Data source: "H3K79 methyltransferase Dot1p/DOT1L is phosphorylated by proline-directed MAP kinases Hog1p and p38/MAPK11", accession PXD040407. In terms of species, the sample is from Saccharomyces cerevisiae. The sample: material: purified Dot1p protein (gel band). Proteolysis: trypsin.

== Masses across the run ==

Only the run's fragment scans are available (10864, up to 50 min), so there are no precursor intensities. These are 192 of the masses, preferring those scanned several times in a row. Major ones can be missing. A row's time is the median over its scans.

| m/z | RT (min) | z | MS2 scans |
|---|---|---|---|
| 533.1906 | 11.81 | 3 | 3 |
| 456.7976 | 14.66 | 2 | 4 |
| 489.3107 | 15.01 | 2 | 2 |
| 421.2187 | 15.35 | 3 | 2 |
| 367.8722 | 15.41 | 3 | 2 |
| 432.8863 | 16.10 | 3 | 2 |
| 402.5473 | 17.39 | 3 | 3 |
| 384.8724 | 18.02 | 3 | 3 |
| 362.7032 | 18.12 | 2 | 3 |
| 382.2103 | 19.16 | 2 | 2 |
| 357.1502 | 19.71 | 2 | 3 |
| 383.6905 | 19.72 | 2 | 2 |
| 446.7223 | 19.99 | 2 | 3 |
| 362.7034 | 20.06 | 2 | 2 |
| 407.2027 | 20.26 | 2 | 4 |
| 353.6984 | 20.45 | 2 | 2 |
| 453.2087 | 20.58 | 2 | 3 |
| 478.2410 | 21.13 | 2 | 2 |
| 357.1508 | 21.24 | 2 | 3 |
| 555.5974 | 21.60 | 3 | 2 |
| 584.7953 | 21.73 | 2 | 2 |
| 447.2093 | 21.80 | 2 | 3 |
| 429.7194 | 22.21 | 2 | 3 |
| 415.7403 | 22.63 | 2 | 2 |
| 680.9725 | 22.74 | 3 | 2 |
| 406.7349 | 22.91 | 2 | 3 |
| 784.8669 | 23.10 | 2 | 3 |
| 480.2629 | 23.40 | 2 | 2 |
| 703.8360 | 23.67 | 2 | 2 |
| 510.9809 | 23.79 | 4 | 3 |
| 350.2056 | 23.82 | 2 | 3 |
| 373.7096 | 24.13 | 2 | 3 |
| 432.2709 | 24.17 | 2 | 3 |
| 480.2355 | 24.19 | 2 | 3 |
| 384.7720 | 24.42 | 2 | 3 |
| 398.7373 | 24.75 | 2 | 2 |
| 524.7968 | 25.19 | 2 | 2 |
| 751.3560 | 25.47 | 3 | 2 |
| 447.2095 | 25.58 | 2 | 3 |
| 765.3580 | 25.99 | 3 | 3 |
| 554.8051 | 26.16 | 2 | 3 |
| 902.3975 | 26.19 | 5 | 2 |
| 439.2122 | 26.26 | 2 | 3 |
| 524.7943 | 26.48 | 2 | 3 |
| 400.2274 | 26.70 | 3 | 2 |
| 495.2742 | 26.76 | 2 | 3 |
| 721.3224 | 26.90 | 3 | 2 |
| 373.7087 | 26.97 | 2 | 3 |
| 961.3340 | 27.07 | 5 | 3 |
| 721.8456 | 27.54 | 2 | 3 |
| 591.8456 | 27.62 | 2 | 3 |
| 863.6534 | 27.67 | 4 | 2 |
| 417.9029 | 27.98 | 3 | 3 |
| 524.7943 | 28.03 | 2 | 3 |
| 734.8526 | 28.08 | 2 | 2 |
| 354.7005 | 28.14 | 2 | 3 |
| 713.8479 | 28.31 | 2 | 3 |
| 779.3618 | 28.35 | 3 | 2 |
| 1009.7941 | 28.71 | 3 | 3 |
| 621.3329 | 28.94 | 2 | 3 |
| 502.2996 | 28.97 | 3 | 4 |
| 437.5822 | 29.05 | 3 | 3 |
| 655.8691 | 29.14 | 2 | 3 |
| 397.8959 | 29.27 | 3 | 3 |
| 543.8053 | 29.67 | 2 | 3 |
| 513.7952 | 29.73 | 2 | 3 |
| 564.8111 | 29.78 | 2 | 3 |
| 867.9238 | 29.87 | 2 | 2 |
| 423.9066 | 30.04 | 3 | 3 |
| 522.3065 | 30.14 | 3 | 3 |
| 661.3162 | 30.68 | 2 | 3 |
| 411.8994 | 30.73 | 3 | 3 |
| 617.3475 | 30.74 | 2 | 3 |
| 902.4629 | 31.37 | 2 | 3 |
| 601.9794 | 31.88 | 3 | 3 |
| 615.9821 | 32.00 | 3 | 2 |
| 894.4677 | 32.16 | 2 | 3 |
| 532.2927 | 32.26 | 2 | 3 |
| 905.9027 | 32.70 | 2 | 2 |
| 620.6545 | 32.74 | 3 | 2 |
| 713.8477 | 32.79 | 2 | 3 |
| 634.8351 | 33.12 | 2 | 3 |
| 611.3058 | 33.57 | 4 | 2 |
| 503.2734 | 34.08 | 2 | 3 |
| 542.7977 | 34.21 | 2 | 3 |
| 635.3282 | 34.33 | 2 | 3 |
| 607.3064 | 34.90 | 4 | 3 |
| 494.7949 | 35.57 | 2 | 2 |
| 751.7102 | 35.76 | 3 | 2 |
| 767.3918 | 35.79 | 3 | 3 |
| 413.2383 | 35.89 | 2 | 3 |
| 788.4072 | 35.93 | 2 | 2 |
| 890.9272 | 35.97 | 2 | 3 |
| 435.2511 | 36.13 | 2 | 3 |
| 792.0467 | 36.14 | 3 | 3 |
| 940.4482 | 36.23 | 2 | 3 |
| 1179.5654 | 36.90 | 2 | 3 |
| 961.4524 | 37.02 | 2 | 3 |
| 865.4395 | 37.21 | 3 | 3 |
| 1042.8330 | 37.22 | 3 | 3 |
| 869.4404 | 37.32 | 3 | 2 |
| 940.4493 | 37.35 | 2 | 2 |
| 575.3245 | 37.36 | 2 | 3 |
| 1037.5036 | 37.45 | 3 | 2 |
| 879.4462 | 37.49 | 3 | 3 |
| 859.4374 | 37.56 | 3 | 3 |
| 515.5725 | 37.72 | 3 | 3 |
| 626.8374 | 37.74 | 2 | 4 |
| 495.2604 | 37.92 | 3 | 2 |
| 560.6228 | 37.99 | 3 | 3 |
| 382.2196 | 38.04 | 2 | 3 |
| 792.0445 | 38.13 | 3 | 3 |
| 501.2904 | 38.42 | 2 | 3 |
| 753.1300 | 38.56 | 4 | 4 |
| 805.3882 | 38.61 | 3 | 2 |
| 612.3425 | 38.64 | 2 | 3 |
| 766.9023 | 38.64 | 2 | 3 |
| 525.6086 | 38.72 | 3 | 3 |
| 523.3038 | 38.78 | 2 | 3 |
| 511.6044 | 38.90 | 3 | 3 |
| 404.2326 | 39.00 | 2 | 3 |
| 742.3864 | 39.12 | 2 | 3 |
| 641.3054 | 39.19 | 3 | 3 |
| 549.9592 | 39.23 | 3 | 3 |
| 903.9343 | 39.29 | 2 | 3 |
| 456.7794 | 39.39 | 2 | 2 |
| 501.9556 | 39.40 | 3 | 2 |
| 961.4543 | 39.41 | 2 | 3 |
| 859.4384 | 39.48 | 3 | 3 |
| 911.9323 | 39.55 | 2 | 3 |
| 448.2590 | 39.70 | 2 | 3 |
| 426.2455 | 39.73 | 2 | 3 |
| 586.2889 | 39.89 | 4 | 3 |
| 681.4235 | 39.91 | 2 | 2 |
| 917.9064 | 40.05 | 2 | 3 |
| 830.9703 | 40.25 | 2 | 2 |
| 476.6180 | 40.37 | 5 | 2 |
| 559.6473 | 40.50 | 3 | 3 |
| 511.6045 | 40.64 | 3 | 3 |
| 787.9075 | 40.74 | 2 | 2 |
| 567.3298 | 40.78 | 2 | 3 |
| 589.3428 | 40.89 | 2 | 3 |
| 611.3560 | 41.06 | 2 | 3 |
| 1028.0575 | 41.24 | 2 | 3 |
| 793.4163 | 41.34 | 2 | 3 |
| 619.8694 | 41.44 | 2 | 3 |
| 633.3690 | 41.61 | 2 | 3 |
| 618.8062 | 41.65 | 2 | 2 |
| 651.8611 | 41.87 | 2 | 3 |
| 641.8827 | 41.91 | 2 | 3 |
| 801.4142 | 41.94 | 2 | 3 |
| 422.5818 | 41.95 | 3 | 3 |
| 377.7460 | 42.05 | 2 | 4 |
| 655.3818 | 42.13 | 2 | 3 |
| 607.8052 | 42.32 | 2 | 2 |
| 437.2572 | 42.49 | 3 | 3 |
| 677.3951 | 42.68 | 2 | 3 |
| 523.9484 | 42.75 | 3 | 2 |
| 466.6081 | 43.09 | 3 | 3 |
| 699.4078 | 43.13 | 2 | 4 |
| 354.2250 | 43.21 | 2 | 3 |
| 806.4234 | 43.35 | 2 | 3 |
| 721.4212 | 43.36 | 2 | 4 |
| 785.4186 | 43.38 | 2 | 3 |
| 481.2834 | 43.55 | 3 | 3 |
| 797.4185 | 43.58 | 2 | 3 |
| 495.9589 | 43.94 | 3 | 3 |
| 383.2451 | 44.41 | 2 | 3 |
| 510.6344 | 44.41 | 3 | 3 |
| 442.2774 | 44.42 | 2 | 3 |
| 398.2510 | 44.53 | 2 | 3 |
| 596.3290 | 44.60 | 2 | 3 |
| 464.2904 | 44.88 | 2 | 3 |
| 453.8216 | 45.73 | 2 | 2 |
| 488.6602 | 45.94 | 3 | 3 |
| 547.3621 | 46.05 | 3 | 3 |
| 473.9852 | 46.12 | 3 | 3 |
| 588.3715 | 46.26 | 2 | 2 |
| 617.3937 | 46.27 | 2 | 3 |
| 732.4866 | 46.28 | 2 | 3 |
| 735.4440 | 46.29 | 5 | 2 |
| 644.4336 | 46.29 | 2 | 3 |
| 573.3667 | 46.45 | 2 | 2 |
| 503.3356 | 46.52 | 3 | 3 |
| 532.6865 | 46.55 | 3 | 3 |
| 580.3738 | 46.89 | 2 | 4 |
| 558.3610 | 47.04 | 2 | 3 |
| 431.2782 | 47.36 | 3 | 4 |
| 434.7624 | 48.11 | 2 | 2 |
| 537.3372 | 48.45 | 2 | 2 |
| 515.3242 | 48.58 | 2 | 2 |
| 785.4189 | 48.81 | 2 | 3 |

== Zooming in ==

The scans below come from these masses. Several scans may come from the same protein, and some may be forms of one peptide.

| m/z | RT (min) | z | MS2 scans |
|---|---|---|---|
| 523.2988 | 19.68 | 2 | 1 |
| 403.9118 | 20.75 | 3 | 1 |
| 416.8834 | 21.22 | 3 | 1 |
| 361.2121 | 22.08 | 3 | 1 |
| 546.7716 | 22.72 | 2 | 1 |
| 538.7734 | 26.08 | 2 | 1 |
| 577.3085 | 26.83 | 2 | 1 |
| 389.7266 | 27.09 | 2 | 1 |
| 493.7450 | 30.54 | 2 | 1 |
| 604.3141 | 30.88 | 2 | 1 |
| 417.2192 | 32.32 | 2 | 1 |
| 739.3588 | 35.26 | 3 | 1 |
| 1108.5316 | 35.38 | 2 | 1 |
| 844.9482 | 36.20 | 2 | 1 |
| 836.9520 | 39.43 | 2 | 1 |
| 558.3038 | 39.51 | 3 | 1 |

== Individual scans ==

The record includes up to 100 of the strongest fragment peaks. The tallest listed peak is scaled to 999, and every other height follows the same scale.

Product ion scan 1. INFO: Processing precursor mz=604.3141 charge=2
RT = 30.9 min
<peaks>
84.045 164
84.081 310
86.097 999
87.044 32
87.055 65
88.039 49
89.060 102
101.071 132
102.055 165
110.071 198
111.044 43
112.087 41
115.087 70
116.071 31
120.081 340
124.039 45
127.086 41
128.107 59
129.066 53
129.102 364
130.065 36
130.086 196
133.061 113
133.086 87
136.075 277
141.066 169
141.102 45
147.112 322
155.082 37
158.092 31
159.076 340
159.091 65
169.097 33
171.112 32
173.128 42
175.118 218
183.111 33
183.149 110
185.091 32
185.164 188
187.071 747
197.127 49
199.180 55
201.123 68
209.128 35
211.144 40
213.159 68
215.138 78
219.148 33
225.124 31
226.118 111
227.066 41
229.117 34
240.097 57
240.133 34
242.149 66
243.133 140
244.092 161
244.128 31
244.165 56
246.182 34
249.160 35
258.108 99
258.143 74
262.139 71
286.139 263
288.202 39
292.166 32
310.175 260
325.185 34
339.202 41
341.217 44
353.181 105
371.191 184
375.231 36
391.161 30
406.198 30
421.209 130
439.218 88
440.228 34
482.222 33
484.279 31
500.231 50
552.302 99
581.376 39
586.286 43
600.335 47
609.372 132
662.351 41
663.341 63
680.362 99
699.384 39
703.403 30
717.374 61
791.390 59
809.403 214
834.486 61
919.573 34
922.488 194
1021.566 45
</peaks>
Suggested sequence: GEVLEQLEYK
Confidence: almost certain
Protein: Phosphatidylinositol 4,5-bisphosphate 5-phosphatase INP51 (INP51, P40559)
Fragment matches: y1 +K 147.112; y2 +Y 310.175; y3 +E 439.218; y4 +L 552.302; y5 +Q 680.362; y6 +E 809.403; y7 +L 922.488; b2 +GE 187.071; b3 +V 286.139; y1-H2O 129.102; y1-NH3 130.086; y2-H2O 292.166; y3-H2O 421.209; y5-H2O 662.351; y6-H2O 791.390; a2 159.076; a3 258.143; internal-VL-CO 185.164; internal-EV-CO 201.123; internal-VL 213.159; internal-LE-CO 215.138; internal-LE-H2O 225.124; internal-EV 229.117; internal-EQ-H2O 240.097; internal-QL 242.149; internal-LE 243.133; internal-EQ 258.108; internal-LEQ-H2O 353.181; internal-LEQ 371.191; internal-LEY 406.198; internal-LEQL 484.279; internal-EQLE 500.231; imm. E-H2O 84.045; imm. K-NH3 84.081; imm. L/I 86.097; imm. Q 101.071; imm. E 102.055; imm. Y 136.075

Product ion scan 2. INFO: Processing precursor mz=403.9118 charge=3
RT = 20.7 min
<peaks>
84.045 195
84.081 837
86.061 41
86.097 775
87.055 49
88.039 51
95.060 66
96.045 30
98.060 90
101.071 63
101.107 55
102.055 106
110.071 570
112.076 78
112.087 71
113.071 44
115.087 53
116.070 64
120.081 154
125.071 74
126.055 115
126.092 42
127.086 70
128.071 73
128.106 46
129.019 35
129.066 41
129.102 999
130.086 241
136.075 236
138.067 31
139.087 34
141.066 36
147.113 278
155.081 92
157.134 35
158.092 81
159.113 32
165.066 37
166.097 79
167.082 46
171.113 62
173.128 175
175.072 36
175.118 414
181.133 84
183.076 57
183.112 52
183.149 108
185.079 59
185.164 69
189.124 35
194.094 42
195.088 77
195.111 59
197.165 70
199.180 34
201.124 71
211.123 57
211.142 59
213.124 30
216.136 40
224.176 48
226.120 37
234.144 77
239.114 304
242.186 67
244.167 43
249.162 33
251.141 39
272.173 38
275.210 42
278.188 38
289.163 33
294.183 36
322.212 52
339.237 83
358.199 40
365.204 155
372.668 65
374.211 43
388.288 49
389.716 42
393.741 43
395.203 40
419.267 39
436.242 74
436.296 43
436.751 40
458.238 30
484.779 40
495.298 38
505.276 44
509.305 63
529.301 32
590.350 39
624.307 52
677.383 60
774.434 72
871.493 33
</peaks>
Suggested sequence: KLPPPSSDLKK
Confidence: almost certain
Protein: Phosphatidylinositol 4,5-bisphosphate 5-phosphatase INP51 (INP51, P40559)
Fragment matches: y1 +K 147.113; y2 +K 275.210; y3 +L 388.288; y5 +SD 590.350; y6 +S 677.383; y7 +P 774.434; y8 +P 871.493; y8++ 436.242; y9++ +P 484.779; b2 +KL 242.186; b3 +P 339.237; b4 +P 436.296; y1-H2O 129.102; y1-NH3 130.086; b2-H2O 224.176; b3-NH3 322.212; b4-NH3 419.267; a1 101.107; imm. K-NH3 84.081; imm. L/I 86.097; imm. D 88.039

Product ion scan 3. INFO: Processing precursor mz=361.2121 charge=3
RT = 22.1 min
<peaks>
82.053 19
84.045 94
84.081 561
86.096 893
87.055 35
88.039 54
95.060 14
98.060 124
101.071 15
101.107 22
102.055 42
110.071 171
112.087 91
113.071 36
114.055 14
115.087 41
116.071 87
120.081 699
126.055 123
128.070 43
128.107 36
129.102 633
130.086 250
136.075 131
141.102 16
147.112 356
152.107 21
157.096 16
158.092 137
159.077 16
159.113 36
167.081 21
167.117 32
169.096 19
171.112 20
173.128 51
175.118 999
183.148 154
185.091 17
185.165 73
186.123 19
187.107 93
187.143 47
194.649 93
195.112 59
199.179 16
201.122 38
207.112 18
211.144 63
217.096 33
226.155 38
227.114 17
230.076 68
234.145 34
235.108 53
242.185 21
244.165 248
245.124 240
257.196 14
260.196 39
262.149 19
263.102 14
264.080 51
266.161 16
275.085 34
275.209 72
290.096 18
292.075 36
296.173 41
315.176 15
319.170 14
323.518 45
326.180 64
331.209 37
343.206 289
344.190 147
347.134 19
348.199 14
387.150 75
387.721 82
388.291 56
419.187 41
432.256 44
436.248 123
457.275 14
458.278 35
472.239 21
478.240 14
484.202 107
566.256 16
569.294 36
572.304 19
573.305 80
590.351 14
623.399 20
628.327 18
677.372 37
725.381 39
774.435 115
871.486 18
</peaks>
Relative to scan 2, this peptide measures about 128.10 Da lighter. The peaks in common include that scan's y1, y2, y3, y5, y7, y8 and y8++. Moved by the same mass: that scan's b3 to 211.144 (b2 here).
Suggested sequence: LPPPSSDLKK
Confidence: almost certain
Protein: Phosphatidylinositol 4,5-bisphosphate 5-phosphatase INP51 (INP51, P40559)
Fragment matches: y1 +K 147.112; y2 +K 275.209; y3 +L 388.291; y3++ 194.649; y5 +SD 590.351; y7 +PS 774.435; y7++ 387.721; y8 +P 871.486; y8++ 436.248; y9+++ +P 323.518; b2 +LP 211.144; y1-H2O 129.102; y1-NH3 130.086; y2-H2O 257.196; a2 183.148; internal-SSD 290.096; internal-PSSD 387.150; internal-PPSSD 484.202; internal-PSSDLK 628.327; imm. K-NH3 84.081; imm. L/I 86.096; imm. D 88.039; imm. K 101.107

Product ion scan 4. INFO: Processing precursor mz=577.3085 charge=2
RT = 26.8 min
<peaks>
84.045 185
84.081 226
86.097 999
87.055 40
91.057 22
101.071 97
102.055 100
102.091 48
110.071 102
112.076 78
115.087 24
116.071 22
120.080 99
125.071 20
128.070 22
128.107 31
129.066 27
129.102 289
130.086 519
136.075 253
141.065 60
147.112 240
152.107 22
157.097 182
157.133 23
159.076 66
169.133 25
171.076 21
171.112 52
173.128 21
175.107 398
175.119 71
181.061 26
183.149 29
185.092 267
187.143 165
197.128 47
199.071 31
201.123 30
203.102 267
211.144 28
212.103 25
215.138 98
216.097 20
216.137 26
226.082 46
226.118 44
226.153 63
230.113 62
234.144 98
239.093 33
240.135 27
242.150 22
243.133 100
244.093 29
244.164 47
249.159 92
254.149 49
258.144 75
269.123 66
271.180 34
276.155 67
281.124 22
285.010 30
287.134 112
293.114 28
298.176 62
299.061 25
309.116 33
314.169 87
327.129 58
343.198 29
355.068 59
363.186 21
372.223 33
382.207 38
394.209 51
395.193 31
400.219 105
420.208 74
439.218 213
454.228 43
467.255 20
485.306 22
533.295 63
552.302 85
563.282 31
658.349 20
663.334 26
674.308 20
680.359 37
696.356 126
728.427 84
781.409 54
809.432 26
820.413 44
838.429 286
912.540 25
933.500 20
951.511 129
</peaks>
Suggested sequence: TTLGTQIYEK
Confidence: almost certain
Protein: Phosphatidylinositol 4,5-bisphosphate 5-phosphatase INP51 (INP51, P40559)
Fragment matches: y1 +K 147.112; y2 +E 276.155; y3 +Y 439.218; y4 +I 552.302; y5 +Q 680.359; y6 +T 781.409; y7 +G 838.429; y8 +L 951.511; b2 +TT 203.102; y1-H2O 129.102; y1-NH3 130.086; y2-H2O 258.144; y5-NH3 663.334; y6-H2O++ 382.207; y7-H2O 820.413; y8-H2O 933.500; y8-H2O++ 467.255; b2-H2O 185.092; b3-H2O 298.176; a2 175.107; internal-GT-H2O 141.065; internal-GT 159.076; internal-LG 171.112; internal-TL-CO 187.143; internal-TL-H2O 197.128; internal-TQ-H2O 212.103; internal-TL 215.138; internal-TQ 230.113; internal-QI 242.150; internal-GTQ-H2O 269.123; internal-GTQ 287.134; internal-YE 293.114; internal-TQI 343.198; internal-LGTQ 400.219; imm. E-H2O 84.045; imm. K-NH3 84.081; imm. L/I 86.097; imm. Q 101.071; imm. E 102.055; imm. Y 136.075

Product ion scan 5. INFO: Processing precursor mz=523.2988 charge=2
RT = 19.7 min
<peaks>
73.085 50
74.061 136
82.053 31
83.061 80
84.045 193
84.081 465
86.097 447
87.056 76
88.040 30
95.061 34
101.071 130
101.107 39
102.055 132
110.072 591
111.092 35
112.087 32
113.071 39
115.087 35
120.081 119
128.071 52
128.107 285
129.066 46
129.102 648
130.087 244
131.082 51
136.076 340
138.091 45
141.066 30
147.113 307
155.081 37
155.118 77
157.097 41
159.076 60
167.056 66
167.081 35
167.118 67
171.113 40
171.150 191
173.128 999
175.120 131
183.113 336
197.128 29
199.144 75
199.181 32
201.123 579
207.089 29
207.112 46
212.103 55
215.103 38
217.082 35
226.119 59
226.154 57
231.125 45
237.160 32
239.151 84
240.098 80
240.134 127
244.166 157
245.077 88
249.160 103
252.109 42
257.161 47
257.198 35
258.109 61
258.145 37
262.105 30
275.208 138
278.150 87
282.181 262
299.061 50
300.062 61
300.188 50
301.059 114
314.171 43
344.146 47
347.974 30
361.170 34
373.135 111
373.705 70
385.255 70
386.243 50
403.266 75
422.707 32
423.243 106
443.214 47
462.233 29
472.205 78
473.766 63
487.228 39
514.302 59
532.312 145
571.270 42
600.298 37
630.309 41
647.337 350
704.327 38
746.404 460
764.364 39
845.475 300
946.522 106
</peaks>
Suggested sequence: VTVVDEQKK
Confidence: almost certain
Protein: Phosphatidylinositol 4,5-bisphosphate 5-phosphatase INP51 (INP51, P40559)
Fragment matches: y1 +K 147.113; y2 +K 275.208; y3 +Q 403.266; y4 +E 532.312; y5 +D 647.337; y6 +V 746.404; y6++ 373.705; y7 +V 845.475; y7++ 423.243; y8 +T 946.522; y8++ 473.766; b2 +VT 201.123; b3 +V 300.188; y1-H2O 129.102; y1-NH3 130.087; y2-H2O 257.198; y3-H2O 385.255; y3-NH3 386.243; y4-H2O 514.302; y4-NH3++ 258.145; y5-NH3 630.309; b2-H2O 183.113; b3-H2O 282.181; a2 173.128; internal-VVD 314.171; internal-VDE 344.146; internal-DEQ 373.135; internal-VVDE 443.214; internal-VDEQ 472.205; imm. T 74.061; imm. E-H2O 84.045; imm. K-NH3 84.081; imm. D 88.040; imm. Q 101.071; imm. K 101.107; imm. E 102.055

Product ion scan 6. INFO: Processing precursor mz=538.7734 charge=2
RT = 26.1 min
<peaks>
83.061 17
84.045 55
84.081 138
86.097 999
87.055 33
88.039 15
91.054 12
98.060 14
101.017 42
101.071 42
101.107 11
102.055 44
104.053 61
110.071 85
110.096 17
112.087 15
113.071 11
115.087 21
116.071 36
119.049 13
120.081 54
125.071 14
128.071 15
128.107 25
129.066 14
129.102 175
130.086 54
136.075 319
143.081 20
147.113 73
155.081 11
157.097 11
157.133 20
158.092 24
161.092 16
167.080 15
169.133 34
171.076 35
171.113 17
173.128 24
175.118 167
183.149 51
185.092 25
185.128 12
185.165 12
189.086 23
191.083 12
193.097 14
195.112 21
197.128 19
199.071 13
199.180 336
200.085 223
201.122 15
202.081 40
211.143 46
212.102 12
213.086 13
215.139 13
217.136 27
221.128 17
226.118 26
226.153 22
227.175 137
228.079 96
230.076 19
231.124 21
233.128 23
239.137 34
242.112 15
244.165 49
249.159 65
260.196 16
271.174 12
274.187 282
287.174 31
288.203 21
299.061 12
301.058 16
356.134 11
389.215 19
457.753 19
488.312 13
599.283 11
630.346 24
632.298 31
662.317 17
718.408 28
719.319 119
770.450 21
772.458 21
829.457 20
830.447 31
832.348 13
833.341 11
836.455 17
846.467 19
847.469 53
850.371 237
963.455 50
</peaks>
Suggested sequence: ILMSNEDVR
Confidence: almost certain
Protein: Phosphatidylinositol 4,5-bisphosphate 5-phosphatase INP51 (INP51, P40559)
Fragment matches: y1 +R 175.118; y2 +V 274.187; y3 +D 389.215; y5 +NE 632.298; y7 +MS 850.371; y8 +L 963.455; b2 +IL 227.175; y1-NH3 158.092; y7-NH3 833.341; a2 199.180; internal-SN 202.081; imm. E-H2O 84.045; imm. L/I 86.097; imm. N 87.055; imm. D 88.039; imm. E 102.055; imm. M 104.053; imm. R-NH3 112.087

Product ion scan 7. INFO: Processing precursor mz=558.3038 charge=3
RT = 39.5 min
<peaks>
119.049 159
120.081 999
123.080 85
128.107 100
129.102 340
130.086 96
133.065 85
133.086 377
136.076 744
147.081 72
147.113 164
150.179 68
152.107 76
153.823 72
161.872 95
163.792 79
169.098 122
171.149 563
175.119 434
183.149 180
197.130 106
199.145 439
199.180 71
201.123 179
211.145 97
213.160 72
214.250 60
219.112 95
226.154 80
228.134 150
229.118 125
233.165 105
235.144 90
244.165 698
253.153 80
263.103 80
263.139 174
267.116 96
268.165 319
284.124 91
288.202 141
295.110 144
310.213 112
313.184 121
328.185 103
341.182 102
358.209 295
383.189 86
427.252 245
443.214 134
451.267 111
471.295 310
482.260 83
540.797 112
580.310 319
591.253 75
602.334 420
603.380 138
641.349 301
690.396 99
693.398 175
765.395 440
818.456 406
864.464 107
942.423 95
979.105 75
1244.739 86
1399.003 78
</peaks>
Suggested sequence: VVLDVDPAVYMINPK
Confidence: almost certain
Protein: Phosphatidylinositol 4,5-bisphosphate 5-phosphatase INP51 (INP51, P40559)
Fragment matches: y1 +K 147.113; y2 +P 244.165; y3 +N 358.209; y4 +I 471.295; y5 +M 602.334; y6 +Y 765.395; y7 +V 864.464; b2 +VV 199.145; b4 +LD 427.252; b6 +VD 641.349; y1-H2O 129.102; y1-NH3 130.086; y2-H2O 226.154; y3-NH3 341.182; a2 171.149; internal-PAV 268.165; internal-DPA 284.124; internal-VLD 328.185; internal-VDPA 383.189; internal-LDVD 443.214; imm. Y 136.076

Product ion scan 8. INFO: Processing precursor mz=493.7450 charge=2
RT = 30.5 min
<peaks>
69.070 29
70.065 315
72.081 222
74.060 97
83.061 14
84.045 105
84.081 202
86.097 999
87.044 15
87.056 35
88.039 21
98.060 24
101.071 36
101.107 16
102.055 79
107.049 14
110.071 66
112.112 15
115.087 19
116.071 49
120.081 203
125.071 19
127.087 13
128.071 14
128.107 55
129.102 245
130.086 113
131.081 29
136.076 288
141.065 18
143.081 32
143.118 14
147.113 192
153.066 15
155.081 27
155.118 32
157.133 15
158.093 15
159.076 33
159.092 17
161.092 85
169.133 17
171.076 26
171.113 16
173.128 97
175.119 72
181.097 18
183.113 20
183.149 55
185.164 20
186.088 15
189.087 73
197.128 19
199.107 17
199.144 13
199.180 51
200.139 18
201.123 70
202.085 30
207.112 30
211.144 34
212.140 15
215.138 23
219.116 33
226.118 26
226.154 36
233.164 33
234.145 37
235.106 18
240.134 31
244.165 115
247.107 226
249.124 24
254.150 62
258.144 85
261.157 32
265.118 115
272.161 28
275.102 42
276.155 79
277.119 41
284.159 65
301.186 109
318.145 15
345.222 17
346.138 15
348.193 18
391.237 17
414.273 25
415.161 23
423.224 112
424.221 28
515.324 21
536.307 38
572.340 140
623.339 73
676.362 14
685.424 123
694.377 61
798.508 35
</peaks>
Suggested sequence: EYASLFEK
Confidence: almost certain
Protein: Phosphatidylinositol 4,5-bisphosphate 5-phosphatase INP51 (INP51, P40559)
Fragment matches: y1 +K 147.113; y2 +E 276.155; y3 +F 423.224; y4 +L 536.307; y5 +S 623.339; y6 +A 694.377; y1-H2O 129.102; y1-NH3 130.086; y2-H2O 258.144; y6-H2O 676.362; b2-H2O 275.102; b3-H2O 346.138; a1 102.055; a2 265.118; internal-ASL-H2O 254.150; internal-ASL 272.161; internal-SLF 348.193; imm. E-H2O 84.045; imm. K-NH3 84.081; imm. L/I 86.097; imm. K 101.107; imm. F 120.081; imm. Y 136.076

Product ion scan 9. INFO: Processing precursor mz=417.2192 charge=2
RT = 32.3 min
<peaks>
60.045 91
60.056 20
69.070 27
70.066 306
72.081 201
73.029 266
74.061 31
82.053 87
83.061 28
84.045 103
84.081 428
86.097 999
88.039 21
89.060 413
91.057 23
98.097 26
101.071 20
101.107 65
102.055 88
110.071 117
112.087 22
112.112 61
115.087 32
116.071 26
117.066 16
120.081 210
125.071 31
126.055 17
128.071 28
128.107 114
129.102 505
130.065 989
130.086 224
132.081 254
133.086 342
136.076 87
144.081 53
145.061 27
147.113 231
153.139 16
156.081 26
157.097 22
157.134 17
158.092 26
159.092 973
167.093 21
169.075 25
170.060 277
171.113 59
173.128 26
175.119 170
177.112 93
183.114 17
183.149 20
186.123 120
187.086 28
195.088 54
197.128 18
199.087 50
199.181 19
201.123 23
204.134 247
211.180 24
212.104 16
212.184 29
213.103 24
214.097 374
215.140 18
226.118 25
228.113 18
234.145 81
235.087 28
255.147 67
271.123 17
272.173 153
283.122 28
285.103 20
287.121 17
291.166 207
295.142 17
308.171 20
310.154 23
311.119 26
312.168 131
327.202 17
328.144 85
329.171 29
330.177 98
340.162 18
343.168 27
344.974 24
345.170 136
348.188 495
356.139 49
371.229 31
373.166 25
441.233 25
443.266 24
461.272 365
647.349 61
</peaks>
Suggested sequence: WWIGSGK
Confidence: almost certain
Protein: Phosphatidylinositol 4,5-bisphosphate 5-phosphatase INP51 (INP51, P40559)
Fragment matches: y1 +K 147.113; y2 +G 204.134; y3 +S 291.166; y4 +G 348.188; y5 +I 461.272; y6 +W 647.349; b2 +WW 373.166; y1-H2O 129.102; y1-NH3 130.086; y2-H2O 186.123; y4-H2O 330.177; y5-H2O 443.266; a2 345.170; imm. S 60.045; imm. K-NH3 84.081; imm. L/I 86.097; imm. K 101.107; imm. W 159.092

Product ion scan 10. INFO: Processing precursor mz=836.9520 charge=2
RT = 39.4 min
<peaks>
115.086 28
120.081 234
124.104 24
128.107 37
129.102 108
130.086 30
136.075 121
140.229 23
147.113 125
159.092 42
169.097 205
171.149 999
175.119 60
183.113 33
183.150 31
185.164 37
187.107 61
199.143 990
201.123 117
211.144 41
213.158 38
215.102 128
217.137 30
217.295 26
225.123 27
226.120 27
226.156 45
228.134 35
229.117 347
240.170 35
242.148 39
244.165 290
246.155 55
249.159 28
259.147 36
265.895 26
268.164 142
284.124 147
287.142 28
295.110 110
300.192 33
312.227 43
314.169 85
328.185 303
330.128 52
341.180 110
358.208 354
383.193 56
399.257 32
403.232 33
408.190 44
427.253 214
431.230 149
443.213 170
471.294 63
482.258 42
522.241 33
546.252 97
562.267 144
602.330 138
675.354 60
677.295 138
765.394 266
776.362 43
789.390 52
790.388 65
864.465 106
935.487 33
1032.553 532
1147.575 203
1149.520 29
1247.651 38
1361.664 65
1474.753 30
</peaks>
The same neutral mass as scan 7, at another charge and at about the same time. Shared peaks include scan 7's b4, y1, y2, y3, y4, y5, y6 and y7.
Suggested sequence: VVLDVDPAVYMINPK
Confidence: almost certain
Protein: Phosphatidylinositol 4,5-bisphosphate 5-phosphatase INP51 (INP51, P40559)
Fragment matches: y1 +K 147.113; y2 +P 244.165; y3 +N 358.208; y4 +I 471.294; y5 +M 602.330; y6 +Y 765.394; y7 +V 864.465; y8 +A 935.487; y9 +P 1032.553; y10 +D 1147.575; y12 +DV 1361.664; y13 +L 1474.753; b2 +VV 199.143; b3 +L 312.227; b4 +D 427.253; y1-H2O 129.102; y1-NH3 130.086; y2-H2O 226.156; y3-NH3 341.180; a2 171.149; a4 399.257; internal-PA 169.097; internal-VL-CO 185.164; internal-DV-CO 187.107; internal-LD-CO 201.123; internal-VL 213.158; internal-DV 215.102; internal-IN 228.134; internal-LD 229.117; internal-PAV 268.164; internal-DPA 284.124; internal-YM 295.110; internal-VLD 328.185; internal-DVD 330.128; internal-VDPA 383.193; internal-PAVY 431.230; internal-LDVD 443.213; internal-PAVYM 562.267; internal-PAVYMI 675.354; imm. Y 136.075

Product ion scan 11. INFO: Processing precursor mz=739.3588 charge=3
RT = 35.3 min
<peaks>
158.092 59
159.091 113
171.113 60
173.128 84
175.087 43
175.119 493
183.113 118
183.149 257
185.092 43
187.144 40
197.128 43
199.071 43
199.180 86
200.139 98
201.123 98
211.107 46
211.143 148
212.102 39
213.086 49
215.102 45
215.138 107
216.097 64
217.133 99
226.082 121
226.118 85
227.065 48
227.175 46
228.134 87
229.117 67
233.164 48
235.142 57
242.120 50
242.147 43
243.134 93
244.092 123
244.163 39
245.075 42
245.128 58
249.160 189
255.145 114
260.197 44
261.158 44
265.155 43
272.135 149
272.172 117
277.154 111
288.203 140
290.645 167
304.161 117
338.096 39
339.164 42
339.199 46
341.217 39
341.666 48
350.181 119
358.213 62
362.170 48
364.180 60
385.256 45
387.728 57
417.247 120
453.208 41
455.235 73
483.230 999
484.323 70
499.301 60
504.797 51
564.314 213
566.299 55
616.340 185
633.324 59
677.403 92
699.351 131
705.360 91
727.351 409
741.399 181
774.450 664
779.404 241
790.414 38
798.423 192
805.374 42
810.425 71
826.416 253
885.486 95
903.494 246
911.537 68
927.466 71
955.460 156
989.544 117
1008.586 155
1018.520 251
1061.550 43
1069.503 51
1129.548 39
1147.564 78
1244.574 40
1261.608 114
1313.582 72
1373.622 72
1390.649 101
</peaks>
Suggested sequence: RDPNPFVENEDEPLFIER
Confidence: almost certain
Protein: Phosphatidylinositol 4,5-bisphosphate 5-phosphatase INP51 (INP51, P40559)
Fragment matches: y1 +R 175.119; y2 +E 304.161; y3 +I 417.247; y4 +F 564.314; y5 +L 677.403; y5++ 339.199; y6 +P 774.450; y6++ 387.728; y7 +E 903.494; y8 +D 1018.520; y9 +E 1147.564; y10 +N 1261.608; y11 +E 1390.649; b2 +RD 272.135; b4 +PN 483.230; b4++ 242.120; b5++ +P 290.645; b6 +F 727.351; b6++ 364.180; b7 +V 826.416; b8 +E 955.460; b9 +N 1069.503; b11 +ED 1313.582; y1-NH3 158.092; y7-H2O 885.486; y9-H2O 1129.548; y10-NH3 1244.574; y11-NH3 1373.622; a4 455.235; a7 798.423; a8 927.466; internal-PL-CO 183.149; internal-DP-CO 185.092; internal-VE-CO 201.123; internal-VE-H2O 211.107; internal-PL 211.143; internal-PN 212.102; internal-DP 213.086; internal-IE-CO 215.138; internal-EN-CO 216.097; internal-PF-CO 217.133; internal-EN-H2O 226.082; internal-ED-H2O 227.065; internal-VE 229.117; internal-LF-CO 233.164; internal-IE 243.134; internal-EN 244.092; internal-ED 245.075; internal-PF 245.128; internal-LF 261.158; internal-PLF 358.213

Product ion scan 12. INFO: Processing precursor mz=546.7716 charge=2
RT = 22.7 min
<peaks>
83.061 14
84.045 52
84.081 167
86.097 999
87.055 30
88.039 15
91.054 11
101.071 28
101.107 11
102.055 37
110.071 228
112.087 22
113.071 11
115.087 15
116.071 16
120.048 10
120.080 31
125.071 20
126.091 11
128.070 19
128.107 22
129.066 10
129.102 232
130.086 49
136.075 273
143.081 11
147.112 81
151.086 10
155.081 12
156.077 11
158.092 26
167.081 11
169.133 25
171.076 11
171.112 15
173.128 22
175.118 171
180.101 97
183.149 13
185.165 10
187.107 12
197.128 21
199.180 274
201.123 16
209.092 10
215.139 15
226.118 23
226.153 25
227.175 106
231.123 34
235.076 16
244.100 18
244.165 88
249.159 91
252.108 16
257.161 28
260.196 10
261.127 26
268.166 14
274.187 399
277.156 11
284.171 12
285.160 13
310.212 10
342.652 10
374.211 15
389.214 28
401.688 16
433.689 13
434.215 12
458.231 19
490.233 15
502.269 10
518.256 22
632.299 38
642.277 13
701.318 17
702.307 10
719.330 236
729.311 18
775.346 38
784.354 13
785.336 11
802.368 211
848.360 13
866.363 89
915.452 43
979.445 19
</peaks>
Compared with scan 6, this peptide measures about 16.00 Da heavier. Recurring here: scan 6's b2, y1, y2, y3 and y5. Moved by the same mass: that scan's y7 to 866.363, y8 to 979.445.
Suggested sequence: ILM(+15.99)SNEDVR
Confidence: almost certain
Protein: Phosphatidylinositol 4,5-bisphosphate 5-phosphatase INP51 (INP51, P40559)
Fragment matches: y1 +R 175.118; y2 +V 274.187; y3 +D 389.214; y4 +E 518.256; y5 +N 632.299; y6 +S 719.330; y7 +M(+15.99) 866.363; y7++ 433.689; y8 +L 979.445; y8++ 490.233; b2 +IL 227.175; b3 +M(+15.99) 374.211; y1-NH3 158.092; y2-NH3 257.161; y6-H2O 701.318; y6-NH3 702.307; y7-CH4SO 802.368; y7-H2O 848.360; y7-CH4SO++ 401.688; y8-CH4SO 915.452; y8-CH4SO++ 458.231; b3-CH4SO 310.212; a2 199.180; internal-M(+15.99)S 235.076; internal-LM(+15.99) 261.127; imm. E-H2O 84.045; imm. L/I 86.097; imm. N 87.055; imm. D 88.039; imm. E 102.055; imm. R-NH3 112.087

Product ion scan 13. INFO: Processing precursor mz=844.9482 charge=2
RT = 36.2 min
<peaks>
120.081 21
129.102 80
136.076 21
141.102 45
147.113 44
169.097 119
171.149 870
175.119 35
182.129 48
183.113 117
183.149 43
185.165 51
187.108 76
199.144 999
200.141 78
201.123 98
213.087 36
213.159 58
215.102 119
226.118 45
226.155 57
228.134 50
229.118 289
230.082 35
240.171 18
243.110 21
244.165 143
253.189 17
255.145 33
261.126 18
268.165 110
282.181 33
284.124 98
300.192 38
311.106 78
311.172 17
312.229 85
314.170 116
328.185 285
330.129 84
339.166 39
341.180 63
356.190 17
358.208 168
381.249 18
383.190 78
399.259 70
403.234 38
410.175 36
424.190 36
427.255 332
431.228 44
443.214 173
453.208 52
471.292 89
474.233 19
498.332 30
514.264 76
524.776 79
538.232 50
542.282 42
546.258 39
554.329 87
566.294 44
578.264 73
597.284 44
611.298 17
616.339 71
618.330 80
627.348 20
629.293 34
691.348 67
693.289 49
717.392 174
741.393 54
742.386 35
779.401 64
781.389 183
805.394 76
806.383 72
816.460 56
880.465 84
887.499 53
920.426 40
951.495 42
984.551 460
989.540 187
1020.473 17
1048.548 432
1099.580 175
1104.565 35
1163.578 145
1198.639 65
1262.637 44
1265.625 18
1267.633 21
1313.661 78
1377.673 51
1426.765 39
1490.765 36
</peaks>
Compared with scan 7, the neutral mass is about 15.99 Da heavier. The peaks in common include scan 7's b2, b4, y1, y2, y3 and y4. Shifted by that mass: that scan's y5 to 618.330, y6 to 781.389, y7 to 880.465.
Suggested sequence: VVLDVDPAVYM(+15.99)INPK
Confidence: almost certain
Protein: Phosphatidylinositol 4,5-bisphosphate 5-phosphatase INP51 (INP51, P40559)
Fragment matches: y1 +K 147.113; y2 +P 244.165; y3 +N 358.208; y4 +I 471.292; y5 +M(+15.99) 618.330; y6 +Y 781.389; y7 +V 880.465; y8 +A 951.495; y9 +P 1048.548; y9++ 524.776; y10 +D 1163.578; y11 +V 1262.637; y12 +D 1377.673; y13 +L 1490.765; b2 +VV 199.144; b3 +L 312.229; b4 +D 427.255; y1-H2O 129.102; y2-H2O 226.155; y3-NH3 341.180; y5-CH4SO 554.329; y6-CH4SO 717.392; y7-CH4SO 816.460; y8-CH4SO 887.499; y9-CH4SO 984.551; y10-CH4SO 1099.580; y11-CH4SO 1198.639; y13-CH4SO 1426.765; a2 171.149; a4 399.259; internal-PA-CO 141.102; internal-PA 169.097; internal-VL-CO 185.165; internal-DV-CO 187.108; internal-LD-CO 201.123; internal-DP 213.087; internal-VL 213.159; internal-DV 215.102; internal-LD 229.118; internal-M(+15.99)I 261.126; internal-PAV 268.165; internal-DPA 284.124; internal-YM(+15.99) 311.106; internal-VLD 328.185; internal-DVD 330.129; internal-VDPA 383.190; internal-VYM(+15.99) 410.175; internal-YM(+15.99)I 424.190; internal-PAVY 431.228; internal-LDVD 443.214; internal-YM(+15.99)IN 538.232; internal-PAVYM(+15.99) 578.264; internal-PAVYM(+15.99)I 691.348; imm. Y 136.076
Looks chimeric with: QVQNLLEEANKYDPIYGSSLPR/3 at m/z 845.44, with y1 175.119; b2 228.134; b3 356.190; y6 616.339; y7 779.401; y9 989.540; y10 1104.565; y11 1267.633

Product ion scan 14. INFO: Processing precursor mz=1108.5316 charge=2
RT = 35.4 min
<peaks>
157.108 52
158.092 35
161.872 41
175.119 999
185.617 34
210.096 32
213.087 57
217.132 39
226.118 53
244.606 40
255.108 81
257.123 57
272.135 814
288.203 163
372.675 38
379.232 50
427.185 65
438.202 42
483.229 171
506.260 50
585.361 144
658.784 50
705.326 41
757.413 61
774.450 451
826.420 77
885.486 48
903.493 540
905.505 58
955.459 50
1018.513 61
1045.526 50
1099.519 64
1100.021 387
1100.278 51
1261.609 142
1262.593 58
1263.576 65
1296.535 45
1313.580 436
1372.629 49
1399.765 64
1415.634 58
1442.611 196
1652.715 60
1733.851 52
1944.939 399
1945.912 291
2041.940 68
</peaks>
Same neutral mass as scan 11, at another charge and at about the same time. Recurring here: scan 11's b7, b8, b11, y1, y6, y7, y8 and y10.
Suggested sequence: RDPNPFVENEDEPLFIER
Confidence: highly likely
Protein: Phosphatidylinositol 4,5-bisphosphate 5-phosphatase INP51 (INP51, P40559)
Fragment matches: y1 +R 175.119; y6 774.450; y7 +E 903.493; y8 +D 1018.513; y10 +NE 1261.609; y14 1733.851; y16 +PN 1944.939; b2 +RD 272.135; b4 +PN 483.229; b7 +PFV 826.420; b8 +E 955.459; b11 +NED 1313.580; b12 +E 1442.611; b17 2041.940; y1-H2O 157.108; y1-NH3 158.092; y6-NH3 757.413; y7-H2O 885.486; y11-H2O 1372.629; b2-NH3 255.108; b11-NH3 1296.535; parent-H2O++ 1099.519; parent-NH3++ 1100.021; internal-DP 213.087

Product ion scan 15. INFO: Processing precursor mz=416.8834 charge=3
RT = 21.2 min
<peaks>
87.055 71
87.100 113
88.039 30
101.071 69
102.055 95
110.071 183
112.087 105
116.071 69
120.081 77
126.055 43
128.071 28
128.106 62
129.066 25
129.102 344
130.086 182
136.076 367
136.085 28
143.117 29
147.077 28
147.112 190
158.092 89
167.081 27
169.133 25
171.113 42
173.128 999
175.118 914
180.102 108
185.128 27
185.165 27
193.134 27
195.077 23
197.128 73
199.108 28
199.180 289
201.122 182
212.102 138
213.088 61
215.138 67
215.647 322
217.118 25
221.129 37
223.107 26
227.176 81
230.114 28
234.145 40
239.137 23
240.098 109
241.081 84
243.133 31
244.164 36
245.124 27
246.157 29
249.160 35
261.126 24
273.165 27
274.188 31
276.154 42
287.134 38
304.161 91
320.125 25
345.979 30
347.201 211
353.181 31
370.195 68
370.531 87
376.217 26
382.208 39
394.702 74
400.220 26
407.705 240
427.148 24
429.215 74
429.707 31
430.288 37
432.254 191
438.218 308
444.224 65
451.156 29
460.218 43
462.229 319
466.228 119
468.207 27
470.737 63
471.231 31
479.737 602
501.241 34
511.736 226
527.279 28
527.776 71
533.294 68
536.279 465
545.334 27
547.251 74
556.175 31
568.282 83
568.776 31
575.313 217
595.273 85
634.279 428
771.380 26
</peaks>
Compared with scan 12, this peptide measures about 156.10 Da heavier. The peaks in common include scan 12's b2 and y1. Shifted by that mass, divided by the ion's charge: scan 12's y2 to 430.288 (y3 here), y7++ to 511.736 (y8++ here), y8++ to 568.282 (y9++ here).
Suggested sequence: ILM(+15.99)SNEDVRR
Confidence: almost certain
Protein: Phosphatidylinositol 4,5-bisphosphate 5-phosphatase INP51 (INP51, P40559)
Fragment matches: y1 +R 175.118; y3 +VR 430.288; y3++ 215.647; y4++ +D 273.165; y6++ +NE 394.702; y7++ +S 438.218; y8++ +M(+15.99) 511.736; y9++ +L 568.282; b2 +IL 227.176; y1-NH3 158.092; y6-NH3 771.380; y7-H2O++ 429.215; y7-NH3++ 429.707; y8-CH4SO++ 479.737; y9-CH4SO++ 536.279; a2 199.180; imm. N 87.055; imm. D 88.039; imm. E 102.055; imm. R-NH3 112.087

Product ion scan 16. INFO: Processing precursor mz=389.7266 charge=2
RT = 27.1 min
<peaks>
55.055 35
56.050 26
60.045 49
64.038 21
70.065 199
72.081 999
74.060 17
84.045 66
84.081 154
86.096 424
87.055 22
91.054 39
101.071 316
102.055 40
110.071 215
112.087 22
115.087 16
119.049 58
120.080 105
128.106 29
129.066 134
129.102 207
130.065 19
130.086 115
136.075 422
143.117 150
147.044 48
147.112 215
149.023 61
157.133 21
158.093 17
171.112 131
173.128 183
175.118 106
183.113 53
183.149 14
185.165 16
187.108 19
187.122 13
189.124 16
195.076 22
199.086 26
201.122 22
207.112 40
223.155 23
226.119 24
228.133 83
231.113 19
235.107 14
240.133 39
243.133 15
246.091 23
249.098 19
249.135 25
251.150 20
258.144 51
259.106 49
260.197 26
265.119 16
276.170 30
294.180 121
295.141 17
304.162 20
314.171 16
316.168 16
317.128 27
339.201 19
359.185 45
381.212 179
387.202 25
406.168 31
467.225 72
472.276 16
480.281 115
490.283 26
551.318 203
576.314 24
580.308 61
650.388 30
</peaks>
Suggested sequence: GAVAVSFK
Confidence: almost certain
Protein: Phosphatidylinositol 4,5-bisphosphate 5-phosphatase INP51 (INP51, P40559)
Fragment matches: y1 +K 147.112; y2 +F 294.180; y3 +S 381.212; y4 +V 480.281; y5 +A 551.318; y6 +V 650.388; b2 +GA 129.066; b3 +V 228.133; y1-H2O 129.102; y1-NH3 130.086; y2-H2O 276.170; a2 101.071; internal-AV-CO 143.117; internal-AV 171.112; internal-VS 187.108; internal-SF-CO 207.112; internal-SF 235.107; internal-AVS-H2O 240.133; internal-AVS 258.144; imm. S 60.045; imm. V 72.081; imm. K-NH3 84.081; imm. F 120.080

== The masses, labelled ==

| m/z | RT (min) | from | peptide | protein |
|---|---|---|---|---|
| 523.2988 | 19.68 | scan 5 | VTVVDEQKK | INP51 |
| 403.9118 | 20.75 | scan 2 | KLPPPSSDLKK | INP51 |
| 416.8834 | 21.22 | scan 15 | ILM(+15.99)SNEDVRR | INP51 |
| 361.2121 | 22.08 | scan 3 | LPPPSSDLKK | INP51 |
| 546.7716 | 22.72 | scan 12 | ILM(+15.99)SNEDVR | INP51 |
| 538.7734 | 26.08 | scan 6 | ILMSNEDVR | INP51 |
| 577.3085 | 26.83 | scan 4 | TTLGTQIYEK | INP51 |
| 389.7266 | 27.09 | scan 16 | GAVAVSFK | INP51 |
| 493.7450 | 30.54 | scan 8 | EYASLFEK | INP51 |
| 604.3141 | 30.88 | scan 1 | GEVLEQLEYK | INP51 |
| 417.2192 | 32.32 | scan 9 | WWIGSGK | INP51 |
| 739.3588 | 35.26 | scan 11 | RDPNPFVENEDEPLFIER | INP51 |
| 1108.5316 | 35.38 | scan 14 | RDPNPFVENEDEPLFIER | INP51 |
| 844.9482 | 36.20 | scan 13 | VVLDVDPAVYM(+15.99)INPK | INP51 |
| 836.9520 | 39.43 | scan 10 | VVLDVDPAVYMINPK | INP51 |
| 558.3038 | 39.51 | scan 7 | VVLDVDPAVYMINPK | INP51 |

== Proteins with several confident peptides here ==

- Scans 1, 2, 3, 4, 5, 6, 7, 8, 9, 10, 11, 12, 13, 14, 15 and 16: 12 peptides of Phosphatidylinositol 4,5-bisphosphate 5-phosphatase INP51 (INP51, P40559). These scans cover residues 652-659, 717-726, 732-739, 794-803, 824-842, 893-910 and 914-946 of its 946 residues.